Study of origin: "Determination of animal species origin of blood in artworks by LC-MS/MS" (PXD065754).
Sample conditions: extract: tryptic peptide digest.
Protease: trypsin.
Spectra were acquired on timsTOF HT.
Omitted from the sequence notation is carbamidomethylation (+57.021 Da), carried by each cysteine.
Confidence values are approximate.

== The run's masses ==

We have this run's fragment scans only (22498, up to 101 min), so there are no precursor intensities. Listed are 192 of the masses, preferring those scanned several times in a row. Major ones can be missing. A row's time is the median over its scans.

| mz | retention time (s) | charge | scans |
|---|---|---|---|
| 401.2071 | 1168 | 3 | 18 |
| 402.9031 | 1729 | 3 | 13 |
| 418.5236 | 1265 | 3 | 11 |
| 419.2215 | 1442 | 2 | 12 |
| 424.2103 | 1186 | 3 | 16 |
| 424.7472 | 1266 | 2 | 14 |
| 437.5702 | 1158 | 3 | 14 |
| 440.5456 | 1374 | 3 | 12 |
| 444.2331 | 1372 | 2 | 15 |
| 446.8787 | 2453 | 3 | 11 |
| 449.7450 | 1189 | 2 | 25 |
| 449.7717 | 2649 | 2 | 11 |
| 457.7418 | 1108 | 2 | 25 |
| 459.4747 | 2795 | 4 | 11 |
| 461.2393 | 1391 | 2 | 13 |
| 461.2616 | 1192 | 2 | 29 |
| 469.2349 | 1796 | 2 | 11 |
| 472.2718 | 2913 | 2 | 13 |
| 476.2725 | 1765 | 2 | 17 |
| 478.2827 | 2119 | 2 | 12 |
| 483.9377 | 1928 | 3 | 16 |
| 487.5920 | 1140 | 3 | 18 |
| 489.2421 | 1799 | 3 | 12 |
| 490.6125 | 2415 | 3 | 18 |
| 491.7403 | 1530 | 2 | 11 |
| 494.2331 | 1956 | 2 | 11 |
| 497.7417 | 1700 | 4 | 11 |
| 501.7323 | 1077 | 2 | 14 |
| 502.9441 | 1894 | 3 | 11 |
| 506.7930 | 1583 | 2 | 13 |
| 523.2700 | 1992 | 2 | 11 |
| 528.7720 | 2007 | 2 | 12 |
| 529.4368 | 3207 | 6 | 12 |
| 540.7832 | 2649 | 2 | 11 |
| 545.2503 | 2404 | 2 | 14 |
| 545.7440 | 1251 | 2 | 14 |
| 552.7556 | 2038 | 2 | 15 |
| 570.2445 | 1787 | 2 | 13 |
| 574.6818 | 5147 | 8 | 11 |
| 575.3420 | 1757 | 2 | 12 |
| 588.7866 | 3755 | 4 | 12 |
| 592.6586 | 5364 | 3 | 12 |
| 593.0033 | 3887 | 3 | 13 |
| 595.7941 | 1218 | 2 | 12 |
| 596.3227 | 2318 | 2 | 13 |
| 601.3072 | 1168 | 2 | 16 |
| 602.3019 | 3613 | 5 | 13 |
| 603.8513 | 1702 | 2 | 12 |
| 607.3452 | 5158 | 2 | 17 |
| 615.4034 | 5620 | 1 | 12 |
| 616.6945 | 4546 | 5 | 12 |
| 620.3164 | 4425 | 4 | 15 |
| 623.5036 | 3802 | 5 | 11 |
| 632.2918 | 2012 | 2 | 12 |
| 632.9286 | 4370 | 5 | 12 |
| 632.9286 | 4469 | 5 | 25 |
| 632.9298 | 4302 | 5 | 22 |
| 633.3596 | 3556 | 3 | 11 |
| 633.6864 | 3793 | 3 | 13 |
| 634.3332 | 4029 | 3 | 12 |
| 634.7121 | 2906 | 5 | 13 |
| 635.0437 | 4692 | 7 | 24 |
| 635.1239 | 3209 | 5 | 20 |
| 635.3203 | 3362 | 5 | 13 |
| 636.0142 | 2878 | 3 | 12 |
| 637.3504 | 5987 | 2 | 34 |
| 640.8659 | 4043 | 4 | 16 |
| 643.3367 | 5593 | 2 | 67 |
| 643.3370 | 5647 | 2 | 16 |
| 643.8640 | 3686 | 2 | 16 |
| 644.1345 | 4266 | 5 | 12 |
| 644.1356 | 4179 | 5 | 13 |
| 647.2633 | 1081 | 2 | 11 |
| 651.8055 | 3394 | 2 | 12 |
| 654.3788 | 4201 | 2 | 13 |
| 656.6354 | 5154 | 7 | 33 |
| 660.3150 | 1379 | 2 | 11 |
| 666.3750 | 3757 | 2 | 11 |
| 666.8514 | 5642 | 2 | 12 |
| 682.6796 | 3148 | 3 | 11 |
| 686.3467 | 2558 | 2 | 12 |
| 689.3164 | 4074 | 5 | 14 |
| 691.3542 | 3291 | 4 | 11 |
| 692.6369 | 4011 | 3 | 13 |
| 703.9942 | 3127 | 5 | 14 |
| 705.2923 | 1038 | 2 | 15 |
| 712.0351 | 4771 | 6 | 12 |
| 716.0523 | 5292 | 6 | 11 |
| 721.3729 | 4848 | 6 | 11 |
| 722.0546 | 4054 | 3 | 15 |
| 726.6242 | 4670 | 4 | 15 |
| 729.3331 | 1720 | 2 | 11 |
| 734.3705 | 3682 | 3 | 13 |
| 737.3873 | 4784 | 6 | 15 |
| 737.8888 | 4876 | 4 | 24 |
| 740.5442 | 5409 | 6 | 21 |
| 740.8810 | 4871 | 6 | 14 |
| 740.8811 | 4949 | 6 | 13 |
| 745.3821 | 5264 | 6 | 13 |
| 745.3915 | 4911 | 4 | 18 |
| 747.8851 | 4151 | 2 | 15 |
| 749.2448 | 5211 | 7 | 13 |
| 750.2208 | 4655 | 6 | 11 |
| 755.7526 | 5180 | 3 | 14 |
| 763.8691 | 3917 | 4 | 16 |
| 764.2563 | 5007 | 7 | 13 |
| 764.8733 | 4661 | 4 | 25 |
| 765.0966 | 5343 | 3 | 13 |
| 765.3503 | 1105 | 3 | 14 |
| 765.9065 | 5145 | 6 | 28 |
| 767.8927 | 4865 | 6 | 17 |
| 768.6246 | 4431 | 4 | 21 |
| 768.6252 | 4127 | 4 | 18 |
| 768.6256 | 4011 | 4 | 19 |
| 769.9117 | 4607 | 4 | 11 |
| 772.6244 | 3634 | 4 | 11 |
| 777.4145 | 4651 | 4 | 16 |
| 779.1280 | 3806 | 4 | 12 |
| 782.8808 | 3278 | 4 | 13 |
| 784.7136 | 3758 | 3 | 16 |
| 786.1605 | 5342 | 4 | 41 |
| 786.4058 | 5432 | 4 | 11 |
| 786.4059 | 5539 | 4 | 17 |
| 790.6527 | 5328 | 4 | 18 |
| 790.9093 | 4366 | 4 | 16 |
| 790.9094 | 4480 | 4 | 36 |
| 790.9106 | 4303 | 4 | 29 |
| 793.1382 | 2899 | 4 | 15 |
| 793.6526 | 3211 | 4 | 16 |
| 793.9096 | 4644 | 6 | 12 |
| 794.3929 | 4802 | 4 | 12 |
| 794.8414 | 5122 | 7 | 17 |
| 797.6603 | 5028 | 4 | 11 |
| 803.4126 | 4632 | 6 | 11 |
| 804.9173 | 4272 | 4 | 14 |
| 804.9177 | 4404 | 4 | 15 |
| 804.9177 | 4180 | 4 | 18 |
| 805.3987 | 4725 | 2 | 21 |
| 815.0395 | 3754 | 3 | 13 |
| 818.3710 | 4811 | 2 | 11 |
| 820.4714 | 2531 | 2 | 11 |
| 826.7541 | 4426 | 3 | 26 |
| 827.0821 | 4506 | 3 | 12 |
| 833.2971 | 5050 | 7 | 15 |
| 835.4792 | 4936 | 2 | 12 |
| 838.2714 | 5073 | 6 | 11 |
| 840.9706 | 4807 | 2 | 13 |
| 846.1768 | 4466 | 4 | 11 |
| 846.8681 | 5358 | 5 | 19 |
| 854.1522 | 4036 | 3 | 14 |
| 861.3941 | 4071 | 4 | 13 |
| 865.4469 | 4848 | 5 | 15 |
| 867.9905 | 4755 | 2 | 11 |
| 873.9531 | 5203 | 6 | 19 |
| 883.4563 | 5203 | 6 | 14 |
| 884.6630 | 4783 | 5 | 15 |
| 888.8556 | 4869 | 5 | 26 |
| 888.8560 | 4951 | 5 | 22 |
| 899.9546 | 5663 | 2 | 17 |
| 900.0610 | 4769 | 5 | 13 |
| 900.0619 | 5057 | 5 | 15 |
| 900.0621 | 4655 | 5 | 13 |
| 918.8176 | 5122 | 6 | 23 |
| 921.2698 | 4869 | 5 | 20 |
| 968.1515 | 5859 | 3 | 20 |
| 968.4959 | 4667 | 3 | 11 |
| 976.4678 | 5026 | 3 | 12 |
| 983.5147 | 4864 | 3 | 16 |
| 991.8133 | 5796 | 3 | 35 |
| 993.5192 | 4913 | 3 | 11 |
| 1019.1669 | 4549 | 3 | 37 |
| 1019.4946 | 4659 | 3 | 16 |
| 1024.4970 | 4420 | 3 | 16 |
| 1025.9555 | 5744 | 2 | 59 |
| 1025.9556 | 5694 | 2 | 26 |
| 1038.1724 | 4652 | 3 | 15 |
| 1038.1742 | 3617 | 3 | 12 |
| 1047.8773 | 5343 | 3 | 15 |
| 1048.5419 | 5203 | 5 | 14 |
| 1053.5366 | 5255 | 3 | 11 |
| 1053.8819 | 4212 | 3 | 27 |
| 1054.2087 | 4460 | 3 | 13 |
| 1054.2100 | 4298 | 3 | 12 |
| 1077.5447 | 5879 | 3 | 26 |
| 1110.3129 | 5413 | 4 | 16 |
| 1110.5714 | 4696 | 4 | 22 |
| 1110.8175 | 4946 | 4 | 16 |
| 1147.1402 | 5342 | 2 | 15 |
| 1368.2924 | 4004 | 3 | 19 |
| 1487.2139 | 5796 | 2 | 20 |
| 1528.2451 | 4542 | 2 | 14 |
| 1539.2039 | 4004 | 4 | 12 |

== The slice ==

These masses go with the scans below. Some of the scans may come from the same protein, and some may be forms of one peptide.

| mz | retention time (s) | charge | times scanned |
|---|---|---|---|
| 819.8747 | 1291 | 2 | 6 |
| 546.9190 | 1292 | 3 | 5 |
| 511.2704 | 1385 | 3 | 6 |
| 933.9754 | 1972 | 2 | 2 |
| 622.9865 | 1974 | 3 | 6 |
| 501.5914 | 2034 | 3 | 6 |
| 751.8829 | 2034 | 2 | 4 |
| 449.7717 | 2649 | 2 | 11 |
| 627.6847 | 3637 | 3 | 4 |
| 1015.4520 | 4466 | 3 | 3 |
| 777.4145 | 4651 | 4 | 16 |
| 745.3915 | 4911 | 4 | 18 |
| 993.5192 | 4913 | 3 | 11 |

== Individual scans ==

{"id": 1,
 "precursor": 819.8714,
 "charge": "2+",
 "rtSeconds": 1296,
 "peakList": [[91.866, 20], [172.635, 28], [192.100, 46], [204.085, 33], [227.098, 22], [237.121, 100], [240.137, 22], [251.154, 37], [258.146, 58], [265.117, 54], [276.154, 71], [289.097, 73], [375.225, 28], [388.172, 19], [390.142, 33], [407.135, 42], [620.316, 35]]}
Ions assigned: 276.154 is y2 +EK; 375.225 is y3 +V; 620.316 is y6 +GST; 265.117 is b2 +YT; 258.146 is y2-H2O; 407.135 is b3-H2O; 237.121 is a2; 289.097 is int CQ; 390.142 is int TCQ
Top candidate: YTCQVTHEGSTVEK [60%]
From: IgG lambda chain constant region (A0A291NH33), if the peptide is right

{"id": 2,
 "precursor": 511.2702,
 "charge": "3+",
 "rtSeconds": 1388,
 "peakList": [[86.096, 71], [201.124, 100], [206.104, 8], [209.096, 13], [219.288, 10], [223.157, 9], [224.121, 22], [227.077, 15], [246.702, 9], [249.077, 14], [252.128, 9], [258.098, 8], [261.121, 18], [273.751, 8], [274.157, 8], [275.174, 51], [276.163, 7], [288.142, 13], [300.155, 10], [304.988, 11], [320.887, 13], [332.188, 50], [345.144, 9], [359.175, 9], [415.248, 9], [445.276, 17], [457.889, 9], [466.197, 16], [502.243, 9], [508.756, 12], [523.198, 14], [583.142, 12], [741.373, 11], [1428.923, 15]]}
Ions assigned: 275.174 is y3 +GAK; 332.188 is y4 +G; 445.276 is y5 +L; 201.124 is b2 +LS; 300.155 is int IGE; 86.096 is imm(L/I)
Top candidate: LSIGEGQQHHLGGAK [60%]
From: Fibrinogen C-terminal domain-containing protein (FGG, A0ABI7YZQ5), if the peptide is right

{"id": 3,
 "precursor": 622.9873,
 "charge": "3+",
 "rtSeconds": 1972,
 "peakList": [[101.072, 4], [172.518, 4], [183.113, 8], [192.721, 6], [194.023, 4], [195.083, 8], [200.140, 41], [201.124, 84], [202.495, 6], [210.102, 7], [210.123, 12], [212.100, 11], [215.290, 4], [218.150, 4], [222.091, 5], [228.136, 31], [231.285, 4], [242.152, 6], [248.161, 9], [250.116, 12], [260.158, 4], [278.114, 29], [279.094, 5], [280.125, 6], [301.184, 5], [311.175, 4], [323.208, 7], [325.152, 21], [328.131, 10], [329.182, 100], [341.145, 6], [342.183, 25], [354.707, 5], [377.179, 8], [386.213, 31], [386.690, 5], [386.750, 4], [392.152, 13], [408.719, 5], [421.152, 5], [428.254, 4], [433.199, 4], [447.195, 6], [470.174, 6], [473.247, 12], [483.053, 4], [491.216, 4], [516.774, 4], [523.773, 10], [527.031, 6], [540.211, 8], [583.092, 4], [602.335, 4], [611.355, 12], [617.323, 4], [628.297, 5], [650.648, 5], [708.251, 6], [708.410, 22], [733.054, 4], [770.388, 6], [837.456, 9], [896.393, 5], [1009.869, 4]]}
Ions assigned: 386.213 is y3 +PNR; 611.355 is y5 +PK; 708.410 is y6 +P; 354.707 is y6²⁺; 837.456 is y7 +E; 201.124 is b2 +SI; 329.182 is b3 +Q; 428.254 is b4 +V; 183.113 is b2-H2O; 311.175 is b3-H2O; 301.184 is a3; 617.323 is precursor-NH3³⁺; 323.208 is int PPK; 341.145 is int PNE; 377.179 is int VNY
Top candidate: SIQVNYNPNEPPKPNR [90%]
From: Fibrinogen C-terminal domain-containing protein (FGG, A0ABI7YZQ5)

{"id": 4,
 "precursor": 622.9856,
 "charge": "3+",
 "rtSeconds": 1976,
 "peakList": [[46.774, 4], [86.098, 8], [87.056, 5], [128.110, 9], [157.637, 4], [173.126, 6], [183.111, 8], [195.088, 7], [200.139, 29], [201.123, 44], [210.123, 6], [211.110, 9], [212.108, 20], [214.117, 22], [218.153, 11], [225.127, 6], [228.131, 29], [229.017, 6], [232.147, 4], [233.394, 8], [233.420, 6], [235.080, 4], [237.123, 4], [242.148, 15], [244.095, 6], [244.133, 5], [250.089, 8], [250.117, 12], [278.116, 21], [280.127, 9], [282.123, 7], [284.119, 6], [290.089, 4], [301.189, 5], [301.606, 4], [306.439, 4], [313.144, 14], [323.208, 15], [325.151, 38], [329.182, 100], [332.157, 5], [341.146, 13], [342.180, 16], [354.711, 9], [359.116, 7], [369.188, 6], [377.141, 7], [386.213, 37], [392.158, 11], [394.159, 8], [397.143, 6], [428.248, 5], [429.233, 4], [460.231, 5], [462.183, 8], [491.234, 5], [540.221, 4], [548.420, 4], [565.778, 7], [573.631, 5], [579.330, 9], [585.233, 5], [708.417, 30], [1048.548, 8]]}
Same precursor as scan 3 and at about the same time. Recurring here: scan 3's b2, b3, b4, y3, y6 and y6²⁺.
Ions assigned: 386.213 is y3 +PNR; 708.417 is y6 +PPK; 354.711 is y6²⁺; 1048.548 is y9 +PNE; 201.123 is b2 +SI; 329.182 is b3 +Q; 428.248 is b4 +V; 369.188 is y3-NH3; 183.111 is b2-H2O; 173.126 is a2; 301.189 is a3; 323.208 is int PPK; 341.146 is int PNE; 392.158 is int NYN; 86.098 is imm(L/I); 87.056 is imm(N)
Top candidate: SIQVNYNPNEPPKPNR [90%]
From: Fibrinogen C-terminal domain-containing protein (FGG, A0ABI7YZQ5)

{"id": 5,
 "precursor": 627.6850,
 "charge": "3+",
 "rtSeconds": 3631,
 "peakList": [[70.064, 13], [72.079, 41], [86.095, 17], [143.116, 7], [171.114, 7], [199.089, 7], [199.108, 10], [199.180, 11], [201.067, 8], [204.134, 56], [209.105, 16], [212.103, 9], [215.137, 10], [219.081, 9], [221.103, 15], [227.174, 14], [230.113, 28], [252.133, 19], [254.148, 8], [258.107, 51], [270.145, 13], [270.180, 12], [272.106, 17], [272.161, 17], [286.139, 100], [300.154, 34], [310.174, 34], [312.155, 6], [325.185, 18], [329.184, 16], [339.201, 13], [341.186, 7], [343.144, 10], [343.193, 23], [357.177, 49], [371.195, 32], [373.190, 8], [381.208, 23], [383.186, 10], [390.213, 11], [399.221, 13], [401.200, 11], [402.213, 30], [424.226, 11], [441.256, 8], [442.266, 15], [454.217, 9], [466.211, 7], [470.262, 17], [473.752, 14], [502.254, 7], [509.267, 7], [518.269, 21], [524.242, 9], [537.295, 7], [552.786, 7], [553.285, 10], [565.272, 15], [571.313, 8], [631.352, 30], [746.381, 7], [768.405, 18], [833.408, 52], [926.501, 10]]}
Ions assigned: none made
Top candidate: unknown

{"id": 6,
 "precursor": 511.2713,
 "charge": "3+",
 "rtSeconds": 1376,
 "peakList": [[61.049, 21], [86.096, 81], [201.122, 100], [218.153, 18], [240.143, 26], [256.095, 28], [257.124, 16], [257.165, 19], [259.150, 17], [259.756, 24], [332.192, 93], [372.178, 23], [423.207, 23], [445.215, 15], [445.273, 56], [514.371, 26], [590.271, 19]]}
Ions assigned: 218.153 is y2 +AK; 332.192 is y4 +GG; 445.273 is y5 +L; 201.122 is b2 +LS; 257.124 is int QQ; 86.096 is imm(L/I)
Top candidate: LSIGEGQQHHLGGAK [65%]
From: Fibrinogen C-terminal domain-containing protein (FGG, A0ABI7YZQ5), if the peptide is right

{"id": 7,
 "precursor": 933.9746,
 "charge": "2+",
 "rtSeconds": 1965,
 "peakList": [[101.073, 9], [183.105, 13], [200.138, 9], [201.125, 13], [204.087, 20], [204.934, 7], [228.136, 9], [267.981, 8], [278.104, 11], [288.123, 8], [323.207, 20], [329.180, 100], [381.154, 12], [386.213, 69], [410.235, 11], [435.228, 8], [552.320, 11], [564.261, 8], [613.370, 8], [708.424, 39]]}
The same neutral mass as scan 4, in a different charge state and at about the same time. The peaks in common include that scan's b2, b3, y3 and y6.
Ions assigned: 386.213 is y3 +PNR; 708.424 is y6 +PPK; 201.125 is b2 +SI; 329.180 is b3 +Q; 410.235 is b4-H2O; 200.138 is int QV-CO; 228.136 is int QV; 323.207 is int PPK
Top candidate: SIQVNYNPNEPPKPNR [90%]
From: Fibrinogen C-terminal domain-containing protein (FGG, A0ABI7YZQ5)

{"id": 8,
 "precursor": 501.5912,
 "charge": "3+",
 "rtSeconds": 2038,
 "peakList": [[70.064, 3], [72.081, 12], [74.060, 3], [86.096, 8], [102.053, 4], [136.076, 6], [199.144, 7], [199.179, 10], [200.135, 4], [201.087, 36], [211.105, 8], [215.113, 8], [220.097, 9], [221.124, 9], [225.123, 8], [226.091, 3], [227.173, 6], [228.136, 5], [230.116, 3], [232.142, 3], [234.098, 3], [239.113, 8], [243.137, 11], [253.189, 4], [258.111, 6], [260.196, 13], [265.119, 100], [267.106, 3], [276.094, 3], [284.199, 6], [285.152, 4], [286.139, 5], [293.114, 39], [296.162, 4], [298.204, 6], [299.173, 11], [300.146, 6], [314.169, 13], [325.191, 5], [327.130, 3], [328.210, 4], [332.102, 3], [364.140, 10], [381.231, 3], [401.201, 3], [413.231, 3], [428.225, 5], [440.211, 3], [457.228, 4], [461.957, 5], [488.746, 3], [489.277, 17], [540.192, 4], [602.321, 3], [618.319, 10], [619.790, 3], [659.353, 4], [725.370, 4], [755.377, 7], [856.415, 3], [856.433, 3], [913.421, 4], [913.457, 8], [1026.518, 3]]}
Ions assigned: 489.277 is y4; 618.319 is y5 +E; 755.377 is y6 +H; 856.433 is y7 +T; 913.457 is y8 +G; 457.228 is y8²⁺; 1026.518 is y9 +I; 293.114 is b2 +YE; 265.119 is a2; 284.199 is int LIG; 296.162 is int EAL-H2O; 314.169 is int EAL; 74.060 is imm(T); 86.096 is imm(L/I); 102.053 is imm(E); 136.076 is imm(Y)
Top candidate: YEALIGTHESNIR [99%]
From: Fibrinogen C-terminal domain-containing protein (FGG, A0ABI7YZQ5)

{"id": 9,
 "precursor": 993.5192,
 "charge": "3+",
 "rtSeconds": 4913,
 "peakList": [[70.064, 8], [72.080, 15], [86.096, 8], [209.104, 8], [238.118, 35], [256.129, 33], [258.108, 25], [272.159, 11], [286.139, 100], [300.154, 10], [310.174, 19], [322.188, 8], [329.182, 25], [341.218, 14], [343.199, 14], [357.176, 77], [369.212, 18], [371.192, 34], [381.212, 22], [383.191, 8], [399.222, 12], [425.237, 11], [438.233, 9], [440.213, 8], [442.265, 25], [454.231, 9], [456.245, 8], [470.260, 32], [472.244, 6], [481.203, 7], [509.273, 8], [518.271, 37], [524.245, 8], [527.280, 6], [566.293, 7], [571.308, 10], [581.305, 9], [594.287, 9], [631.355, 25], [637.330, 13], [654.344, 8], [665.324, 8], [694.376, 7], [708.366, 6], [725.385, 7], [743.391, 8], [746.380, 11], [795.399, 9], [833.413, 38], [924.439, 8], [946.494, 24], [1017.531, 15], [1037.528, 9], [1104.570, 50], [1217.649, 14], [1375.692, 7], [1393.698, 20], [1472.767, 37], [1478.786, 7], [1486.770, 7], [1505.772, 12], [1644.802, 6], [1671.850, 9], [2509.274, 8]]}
Ions assigned: 310.174 is y2 +YK; 381.212 is y3 +A; 518.271 is y4 +H; 631.355 is y5 +L; 746.380 is y6 +D; 833.413 is y7 +S; 946.494 is y8 +L; 1017.531 is y9 +A; 509.273 is y9²⁺; 1104.570 is y10 +S; 1217.649 is y11 +L; 1472.767 is y14 +PSA; 2509.274 is y24; 286.139 is b3 +VAD; 357.176 is b4 +A; 470.260 is b5 +L; 571.308 is b6 +T; 743.391 is b8 +TA; 1393.698 is b14; 654.344 is b7-H2O; 725.385 is b8-H2O; 1375.692 is b14-H2O; 329.182 is a4; 442.265 is a5; 209.104 is int AH; 238.118 is int PSA-H2O; 256.129 is int PSA; 258.108 is int ADA; 272.159 is int TAV; 300.154 is int DAL; 322.188 is int AHL; 343.199 is int TAVA; 369.212 is int LPSA; 371.192 is int ADAL; 456.245 is int PSALS; 481.203 is int HLDD; 527.280 is int PSALSA; 70.064 is imm(P); 72.080 is imm(V); 86.096 is imm(L/I)
Top candidate: VADALTTAVAHLDDLPSALSALSDLHAYK [99%]
From: Hemoglobin subunit alpha1 (HBQ1, A0A5B8JID5, Canis lupus) (or a close relative)

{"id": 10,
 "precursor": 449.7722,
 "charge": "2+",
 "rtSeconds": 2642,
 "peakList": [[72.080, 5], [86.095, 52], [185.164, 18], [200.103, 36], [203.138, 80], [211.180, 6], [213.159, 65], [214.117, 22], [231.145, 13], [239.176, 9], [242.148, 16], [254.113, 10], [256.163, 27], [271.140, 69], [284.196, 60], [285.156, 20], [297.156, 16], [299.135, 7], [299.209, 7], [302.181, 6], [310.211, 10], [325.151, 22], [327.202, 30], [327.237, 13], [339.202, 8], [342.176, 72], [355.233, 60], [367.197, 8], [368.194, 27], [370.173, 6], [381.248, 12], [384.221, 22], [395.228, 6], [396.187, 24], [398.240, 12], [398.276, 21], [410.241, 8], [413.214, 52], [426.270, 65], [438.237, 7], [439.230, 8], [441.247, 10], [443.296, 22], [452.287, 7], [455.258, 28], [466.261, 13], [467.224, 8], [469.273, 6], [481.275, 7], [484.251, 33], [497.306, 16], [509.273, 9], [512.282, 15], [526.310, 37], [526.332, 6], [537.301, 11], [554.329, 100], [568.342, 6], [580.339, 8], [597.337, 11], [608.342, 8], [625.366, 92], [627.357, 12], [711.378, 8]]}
Ions assigned: 203.138 is y2 +LA; 213.159 is b2 +LV; 284.196 is b3 +A; 355.233 is b4 +A; 426.270 is b5 +A; 554.329 is b6 +Q; 625.366 is b7 +A; 256.163 is y3-H2O; 327.202 is y4-H2O; 537.301 is b6-NH3; 608.342 is b7-NH3; 185.164 is a2; 327.237 is a4; 398.276 is a5; 526.332 is a6; 200.103 is int AQ; 214.117 is int AAA; 242.148 is int VAA; 271.140 is int AAQ; 342.176 is int AAAQ; 384.221 is int QAAL; 72.080 is imm(V); 86.095 is imm(L/I)
Top candidate: LVAAAQAALA [99%]
From: Albumin (ALB, P49064)

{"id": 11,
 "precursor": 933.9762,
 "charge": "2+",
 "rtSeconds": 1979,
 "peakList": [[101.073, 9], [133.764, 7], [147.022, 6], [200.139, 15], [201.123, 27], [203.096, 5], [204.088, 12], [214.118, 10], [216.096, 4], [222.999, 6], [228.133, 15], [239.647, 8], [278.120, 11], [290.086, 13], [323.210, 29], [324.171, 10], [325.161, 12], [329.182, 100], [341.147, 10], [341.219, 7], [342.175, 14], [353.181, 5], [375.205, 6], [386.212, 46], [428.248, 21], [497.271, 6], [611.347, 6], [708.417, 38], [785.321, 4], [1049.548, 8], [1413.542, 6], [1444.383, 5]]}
The same neutral mass as scan 3, at another charge and at about the same time. Shared peaks include scan 3's b2, b3, b4, y3 and y6.
Ions assigned: 386.212 is y3 +PNR; 708.417 is y6 +PPK; 201.123 is b2 +SI; 329.182 is b3 +Q; 428.248 is b4 +V; 200.139 is int QV-CO; 214.118 is int VN; 228.133 is int QV; 323.210 is int PPK; 341.147 is int PNE; 341.219 is int IQV; 342.175 is int QVN
Top candidate: SIQVNYNPNEPPKPNR [90%]
From: Fibrinogen C-terminal domain-containing protein (FGG, A0ABI7YZQ5)

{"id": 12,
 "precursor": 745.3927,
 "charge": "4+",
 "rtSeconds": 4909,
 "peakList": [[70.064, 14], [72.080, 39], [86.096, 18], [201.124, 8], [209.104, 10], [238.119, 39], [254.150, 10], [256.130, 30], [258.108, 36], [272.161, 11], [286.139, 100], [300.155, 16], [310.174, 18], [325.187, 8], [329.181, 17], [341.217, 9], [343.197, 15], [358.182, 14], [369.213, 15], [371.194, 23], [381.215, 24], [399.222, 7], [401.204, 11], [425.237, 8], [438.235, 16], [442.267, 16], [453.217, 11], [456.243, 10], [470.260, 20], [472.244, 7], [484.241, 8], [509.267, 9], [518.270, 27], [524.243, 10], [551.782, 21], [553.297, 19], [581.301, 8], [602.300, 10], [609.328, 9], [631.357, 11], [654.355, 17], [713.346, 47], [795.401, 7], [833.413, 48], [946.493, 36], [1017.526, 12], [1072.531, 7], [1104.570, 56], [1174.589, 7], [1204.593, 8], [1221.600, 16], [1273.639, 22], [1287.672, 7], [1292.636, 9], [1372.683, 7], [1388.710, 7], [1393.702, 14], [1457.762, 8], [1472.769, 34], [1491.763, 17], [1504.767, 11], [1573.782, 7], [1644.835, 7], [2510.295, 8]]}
Same neutral mass as scan 9, at another charge and at about the same time. The peaks in common include that scan's y4, y5, y7, y8, y9, y9²⁺, y10 and y14.
Ions assigned: 310.174 is y2 +YK; 381.215 is y3 +A; 518.270 is y4 +H; 631.357 is y5 +L; 833.413 is y7 +SD; 946.493 is y8 +L; 1017.526 is y9 +A; 509.267 is y9²⁺; 1104.570 is y10 +S; 609.328 is y11²⁺ +L; 1472.769 is y14 +PSA; 286.139 is b3 +VAD; 470.260 is b5 +AL; 1393.702 is b14; 1174.589 is b24²⁺; 553.297 is b6-H2O; 654.355 is b7-H2O; 442.267 is a5; 201.124 is int LS; 209.104 is int AH; 238.119 is int PSA-H2O; 254.150 is int TAV-H2O; 256.130 is int PSA; 258.108 is int ADA; 272.161 is int TAV; 300.155 is int DAL; 343.197 is int TAVA; 369.213 is int LPSA; 371.194 is int ADAL; 401.204 is int DALT; 456.243 is int PSALS; 70.064 is imm(P); 72.080 is imm(V); 86.096 is imm(L/I)
Top candidate: VADALTTAVAHLDDLPSALSALSDLHAYK [90%]
From: Hemoglobin subunit alpha1 (HBQ1, A0A5B8JID5, Canis lupus) (or a close relative)

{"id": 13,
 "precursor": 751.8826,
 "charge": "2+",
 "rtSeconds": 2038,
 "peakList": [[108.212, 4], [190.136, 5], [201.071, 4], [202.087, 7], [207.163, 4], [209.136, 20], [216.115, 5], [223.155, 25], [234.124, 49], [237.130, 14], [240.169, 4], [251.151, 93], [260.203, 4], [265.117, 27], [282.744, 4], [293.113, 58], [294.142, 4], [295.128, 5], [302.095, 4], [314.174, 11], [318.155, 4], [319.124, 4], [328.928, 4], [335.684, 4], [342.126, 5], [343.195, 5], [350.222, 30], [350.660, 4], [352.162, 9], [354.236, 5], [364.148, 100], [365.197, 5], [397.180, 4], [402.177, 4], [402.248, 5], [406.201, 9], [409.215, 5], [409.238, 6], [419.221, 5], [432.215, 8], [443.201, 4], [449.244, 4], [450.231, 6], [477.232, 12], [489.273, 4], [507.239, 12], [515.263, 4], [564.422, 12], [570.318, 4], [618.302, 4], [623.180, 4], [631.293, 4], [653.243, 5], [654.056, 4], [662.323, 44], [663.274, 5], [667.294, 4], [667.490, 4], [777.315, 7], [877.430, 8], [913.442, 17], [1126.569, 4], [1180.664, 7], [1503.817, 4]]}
Same neutral mass as scan 8, at another charge and at about the same time. Recurring here: scan 8's b2, y4 and y8.
Ions assigned: 402.248 is y3 +NIR; 489.273 is y4 +S; 913.442 is y8; 570.318 is y10²⁺ +LI; 293.113 is b2 +YE; 364.148 is b3 +A; 477.232 is b4 +L; 265.117 is a2; 409.215 is int IGTH
Top candidate: YEALIGTHESNIR [98%]
From: Fibrinogen C-terminal domain-containing protein (FGG, A0ABI7YZQ5)

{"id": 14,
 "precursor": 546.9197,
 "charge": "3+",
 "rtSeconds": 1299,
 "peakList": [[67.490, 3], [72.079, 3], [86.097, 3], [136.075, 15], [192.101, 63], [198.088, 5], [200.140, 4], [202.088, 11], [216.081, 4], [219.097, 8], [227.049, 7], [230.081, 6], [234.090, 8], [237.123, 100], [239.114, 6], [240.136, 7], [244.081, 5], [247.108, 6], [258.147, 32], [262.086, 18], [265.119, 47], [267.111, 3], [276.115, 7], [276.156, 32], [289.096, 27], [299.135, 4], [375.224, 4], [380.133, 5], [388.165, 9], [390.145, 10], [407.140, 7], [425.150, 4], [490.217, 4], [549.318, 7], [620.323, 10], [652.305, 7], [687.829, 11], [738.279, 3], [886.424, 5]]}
Ions assigned: 276.156 is y2 +EK; 375.224 is y3 +V; 620.323 is y6 +GST; 886.424 is y8 +HE; 265.119 is b2 +YT; 425.150 is b3 +C; 258.147 is y2-H2O; 247.108 is b2-H2O; 407.140 is b3-H2O; 237.123 is a2; 234.090 is int TC-CO; 239.114 is int TH; 262.086 is int TC; 267.111 is int HE; 289.096 is int CQ; 388.165 is int CQV; 390.145 is int TCQ; 72.079 is imm(V); 136.075 is imm(Y)
Top candidate: YTCQVTHEGSTVEK [90%]
From: IgG lambda chain constant region (A0A291NH33)

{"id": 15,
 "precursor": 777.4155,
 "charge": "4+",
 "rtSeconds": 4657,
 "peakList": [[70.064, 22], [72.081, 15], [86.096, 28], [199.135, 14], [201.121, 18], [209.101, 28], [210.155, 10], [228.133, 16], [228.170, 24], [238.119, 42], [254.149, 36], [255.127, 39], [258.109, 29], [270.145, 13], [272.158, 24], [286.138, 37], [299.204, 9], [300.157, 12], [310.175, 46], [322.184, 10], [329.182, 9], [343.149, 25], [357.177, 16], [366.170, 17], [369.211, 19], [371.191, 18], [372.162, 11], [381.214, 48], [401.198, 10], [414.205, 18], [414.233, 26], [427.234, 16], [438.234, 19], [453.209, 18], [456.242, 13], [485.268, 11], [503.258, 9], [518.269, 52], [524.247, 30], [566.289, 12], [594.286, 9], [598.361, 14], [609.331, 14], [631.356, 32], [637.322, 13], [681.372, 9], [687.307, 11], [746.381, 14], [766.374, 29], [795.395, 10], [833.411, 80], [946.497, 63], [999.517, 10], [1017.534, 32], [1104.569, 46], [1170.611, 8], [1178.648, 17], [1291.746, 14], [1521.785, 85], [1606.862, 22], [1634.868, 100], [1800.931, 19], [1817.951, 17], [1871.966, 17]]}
Relative to scan 12, the neutral mass is about 128.09 Da heavier. Recurring here: scan 12's y3, y4, y5, y7, y8, y9, y10 and y11²⁺. Shifted by that mass: that scan's b3 to 414.233 (b4 here), b5 to 598.361 (b6 here), b14 to 1521.785 (b15 here).
Ions assigned: 310.175 is y2 +YK; 381.214 is y3 +A; 518.269 is y4 +H; 631.356 is y5 +L; 746.381 is y6 +D; 833.411 is y7 +S; 946.497 is y8 +L; 1017.534 is y9 +A; 1104.569 is y10 +S; 609.331 is y11²⁺ +L; 228.170 is b2 +KV; 299.204 is b3 +A; 414.233 is b4 +D; 485.268 is b5 +A; 598.361 is b6 +L; 1178.648 is b12; 1291.746 is b13 +L; 1521.785 is b15 +DD; 1634.868 is b16 +L; 999.517 is y9-H2O; 1800.931 is b18-H2O; 1871.966 is b19-H2O; 201.121 is int LS; 209.101 is int AH; 254.149 is int TAV-H2O; 258.109 is int ADA; 272.158 is int TAV; 286.138 is int VAD; 322.184 is int AHL; 357.177 is int VADA; 369.211 is int LPSA; 371.191 is int ADAL; 372.162 is int HAY; 453.209 is int SDLH; 456.242 is int PSALS; 70.064 is imm(P); 72.081 is imm(V); 86.096 is imm(L/I)
Top candidate: KVADALTTAVAHLDDLPSALSALSDLHAYK [99%]
From: Hemoglobin subunit alpha1 (HBQ1, A0A5B8JID5, Canis lupus) (or a close relative)

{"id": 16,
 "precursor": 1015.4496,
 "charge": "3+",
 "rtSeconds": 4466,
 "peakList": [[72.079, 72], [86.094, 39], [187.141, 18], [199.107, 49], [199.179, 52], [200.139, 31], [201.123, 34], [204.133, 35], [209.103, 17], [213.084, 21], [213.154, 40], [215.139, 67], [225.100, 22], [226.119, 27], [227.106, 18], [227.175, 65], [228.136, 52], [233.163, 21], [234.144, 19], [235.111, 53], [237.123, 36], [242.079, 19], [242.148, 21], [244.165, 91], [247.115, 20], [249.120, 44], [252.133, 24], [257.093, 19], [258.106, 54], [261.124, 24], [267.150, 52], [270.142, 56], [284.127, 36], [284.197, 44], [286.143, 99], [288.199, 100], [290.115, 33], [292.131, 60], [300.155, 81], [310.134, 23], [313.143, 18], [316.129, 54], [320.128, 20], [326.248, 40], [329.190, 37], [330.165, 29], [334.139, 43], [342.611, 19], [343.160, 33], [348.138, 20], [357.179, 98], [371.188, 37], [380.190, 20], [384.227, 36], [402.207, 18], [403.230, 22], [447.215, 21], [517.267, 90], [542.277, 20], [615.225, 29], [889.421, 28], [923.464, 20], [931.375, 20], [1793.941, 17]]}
Ions assigned: 288.199 is y2 +LR; 403.230 is y3 +D; 517.267 is y4 +N; 889.421 is y8; 292.131 is b3 +FGS; 615.225 is b5 +YC; 357.179 is y6-H2O²⁺; 300.155 is int PTT; 334.139 is int ADF; 343.160 is int NDL; 72.079 is imm(V); 86.094 is imm(L/I)
Top candidate: FGSYCPTTCGVADFLSTYQTGVDNDLR [60%]
From: Fibrinogen C-terminal domain-containing protein (FGG, A0ABI7YZQ5), if the peptide is right

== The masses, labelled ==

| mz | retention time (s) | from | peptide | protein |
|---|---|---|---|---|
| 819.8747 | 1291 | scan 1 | YTCQVTHEGSTVEK (uncertain) | IgG lambda chain constant region (A0A291NH33), if the peptide is right |
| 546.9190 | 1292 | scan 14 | YTCQVTHEGSTVEK | IgG lambda chain constant region (A0A291NH33) |
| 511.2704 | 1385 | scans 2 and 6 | LSIGEGQQHHLGGAK (uncertain) | FGG, if the peptide is right |
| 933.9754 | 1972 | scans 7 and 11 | SIQVNYNPNEPPKPNR | FGG |
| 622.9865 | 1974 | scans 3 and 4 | SIQVNYNPNEPPKPNR | FGG |
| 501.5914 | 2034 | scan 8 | YEALIGTHESNIR | FGG |
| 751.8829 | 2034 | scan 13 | YEALIGTHESNIR | FGG |
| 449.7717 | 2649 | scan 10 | LVAAAQAALA | ALB |
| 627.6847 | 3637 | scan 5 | unassigned | - |
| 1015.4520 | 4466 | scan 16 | FGSYCPTTCGVADFLSTYQTGVDNDLR (uncertain) | FGG, if the peptide is right |
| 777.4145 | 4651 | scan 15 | KVADALTTAVAHLDDLPSALSALSDLHAYK | HBQ1 (or a close relative) |
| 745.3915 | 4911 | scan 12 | VADALTTAVAHLDDLPSALSALSDLHAYK | HBQ1 (or a close relative) |
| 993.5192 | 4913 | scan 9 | VADALTTAVAHLDDLPSALSALSDLHAYK | HBQ1 (or a close relative) |

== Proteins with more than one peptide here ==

- Scans 3, 4, 7, 8, 11 and 13: 2 peptides of Fibrinogen C-terminal domain-containing protein (FGG, A0ABI7YZQ5). These scans cover residues 89-104 and 122-134 of its 448 residues. Scans 2, 6 and 16 may belong here too.
- Scans 9, 12 and 15: 2 peptides of Hemoglobin subunit alpha1 (HBQ1, A0A5B8JID5, Canis lupus). These scans cover residues 62-91 of its 142 residues.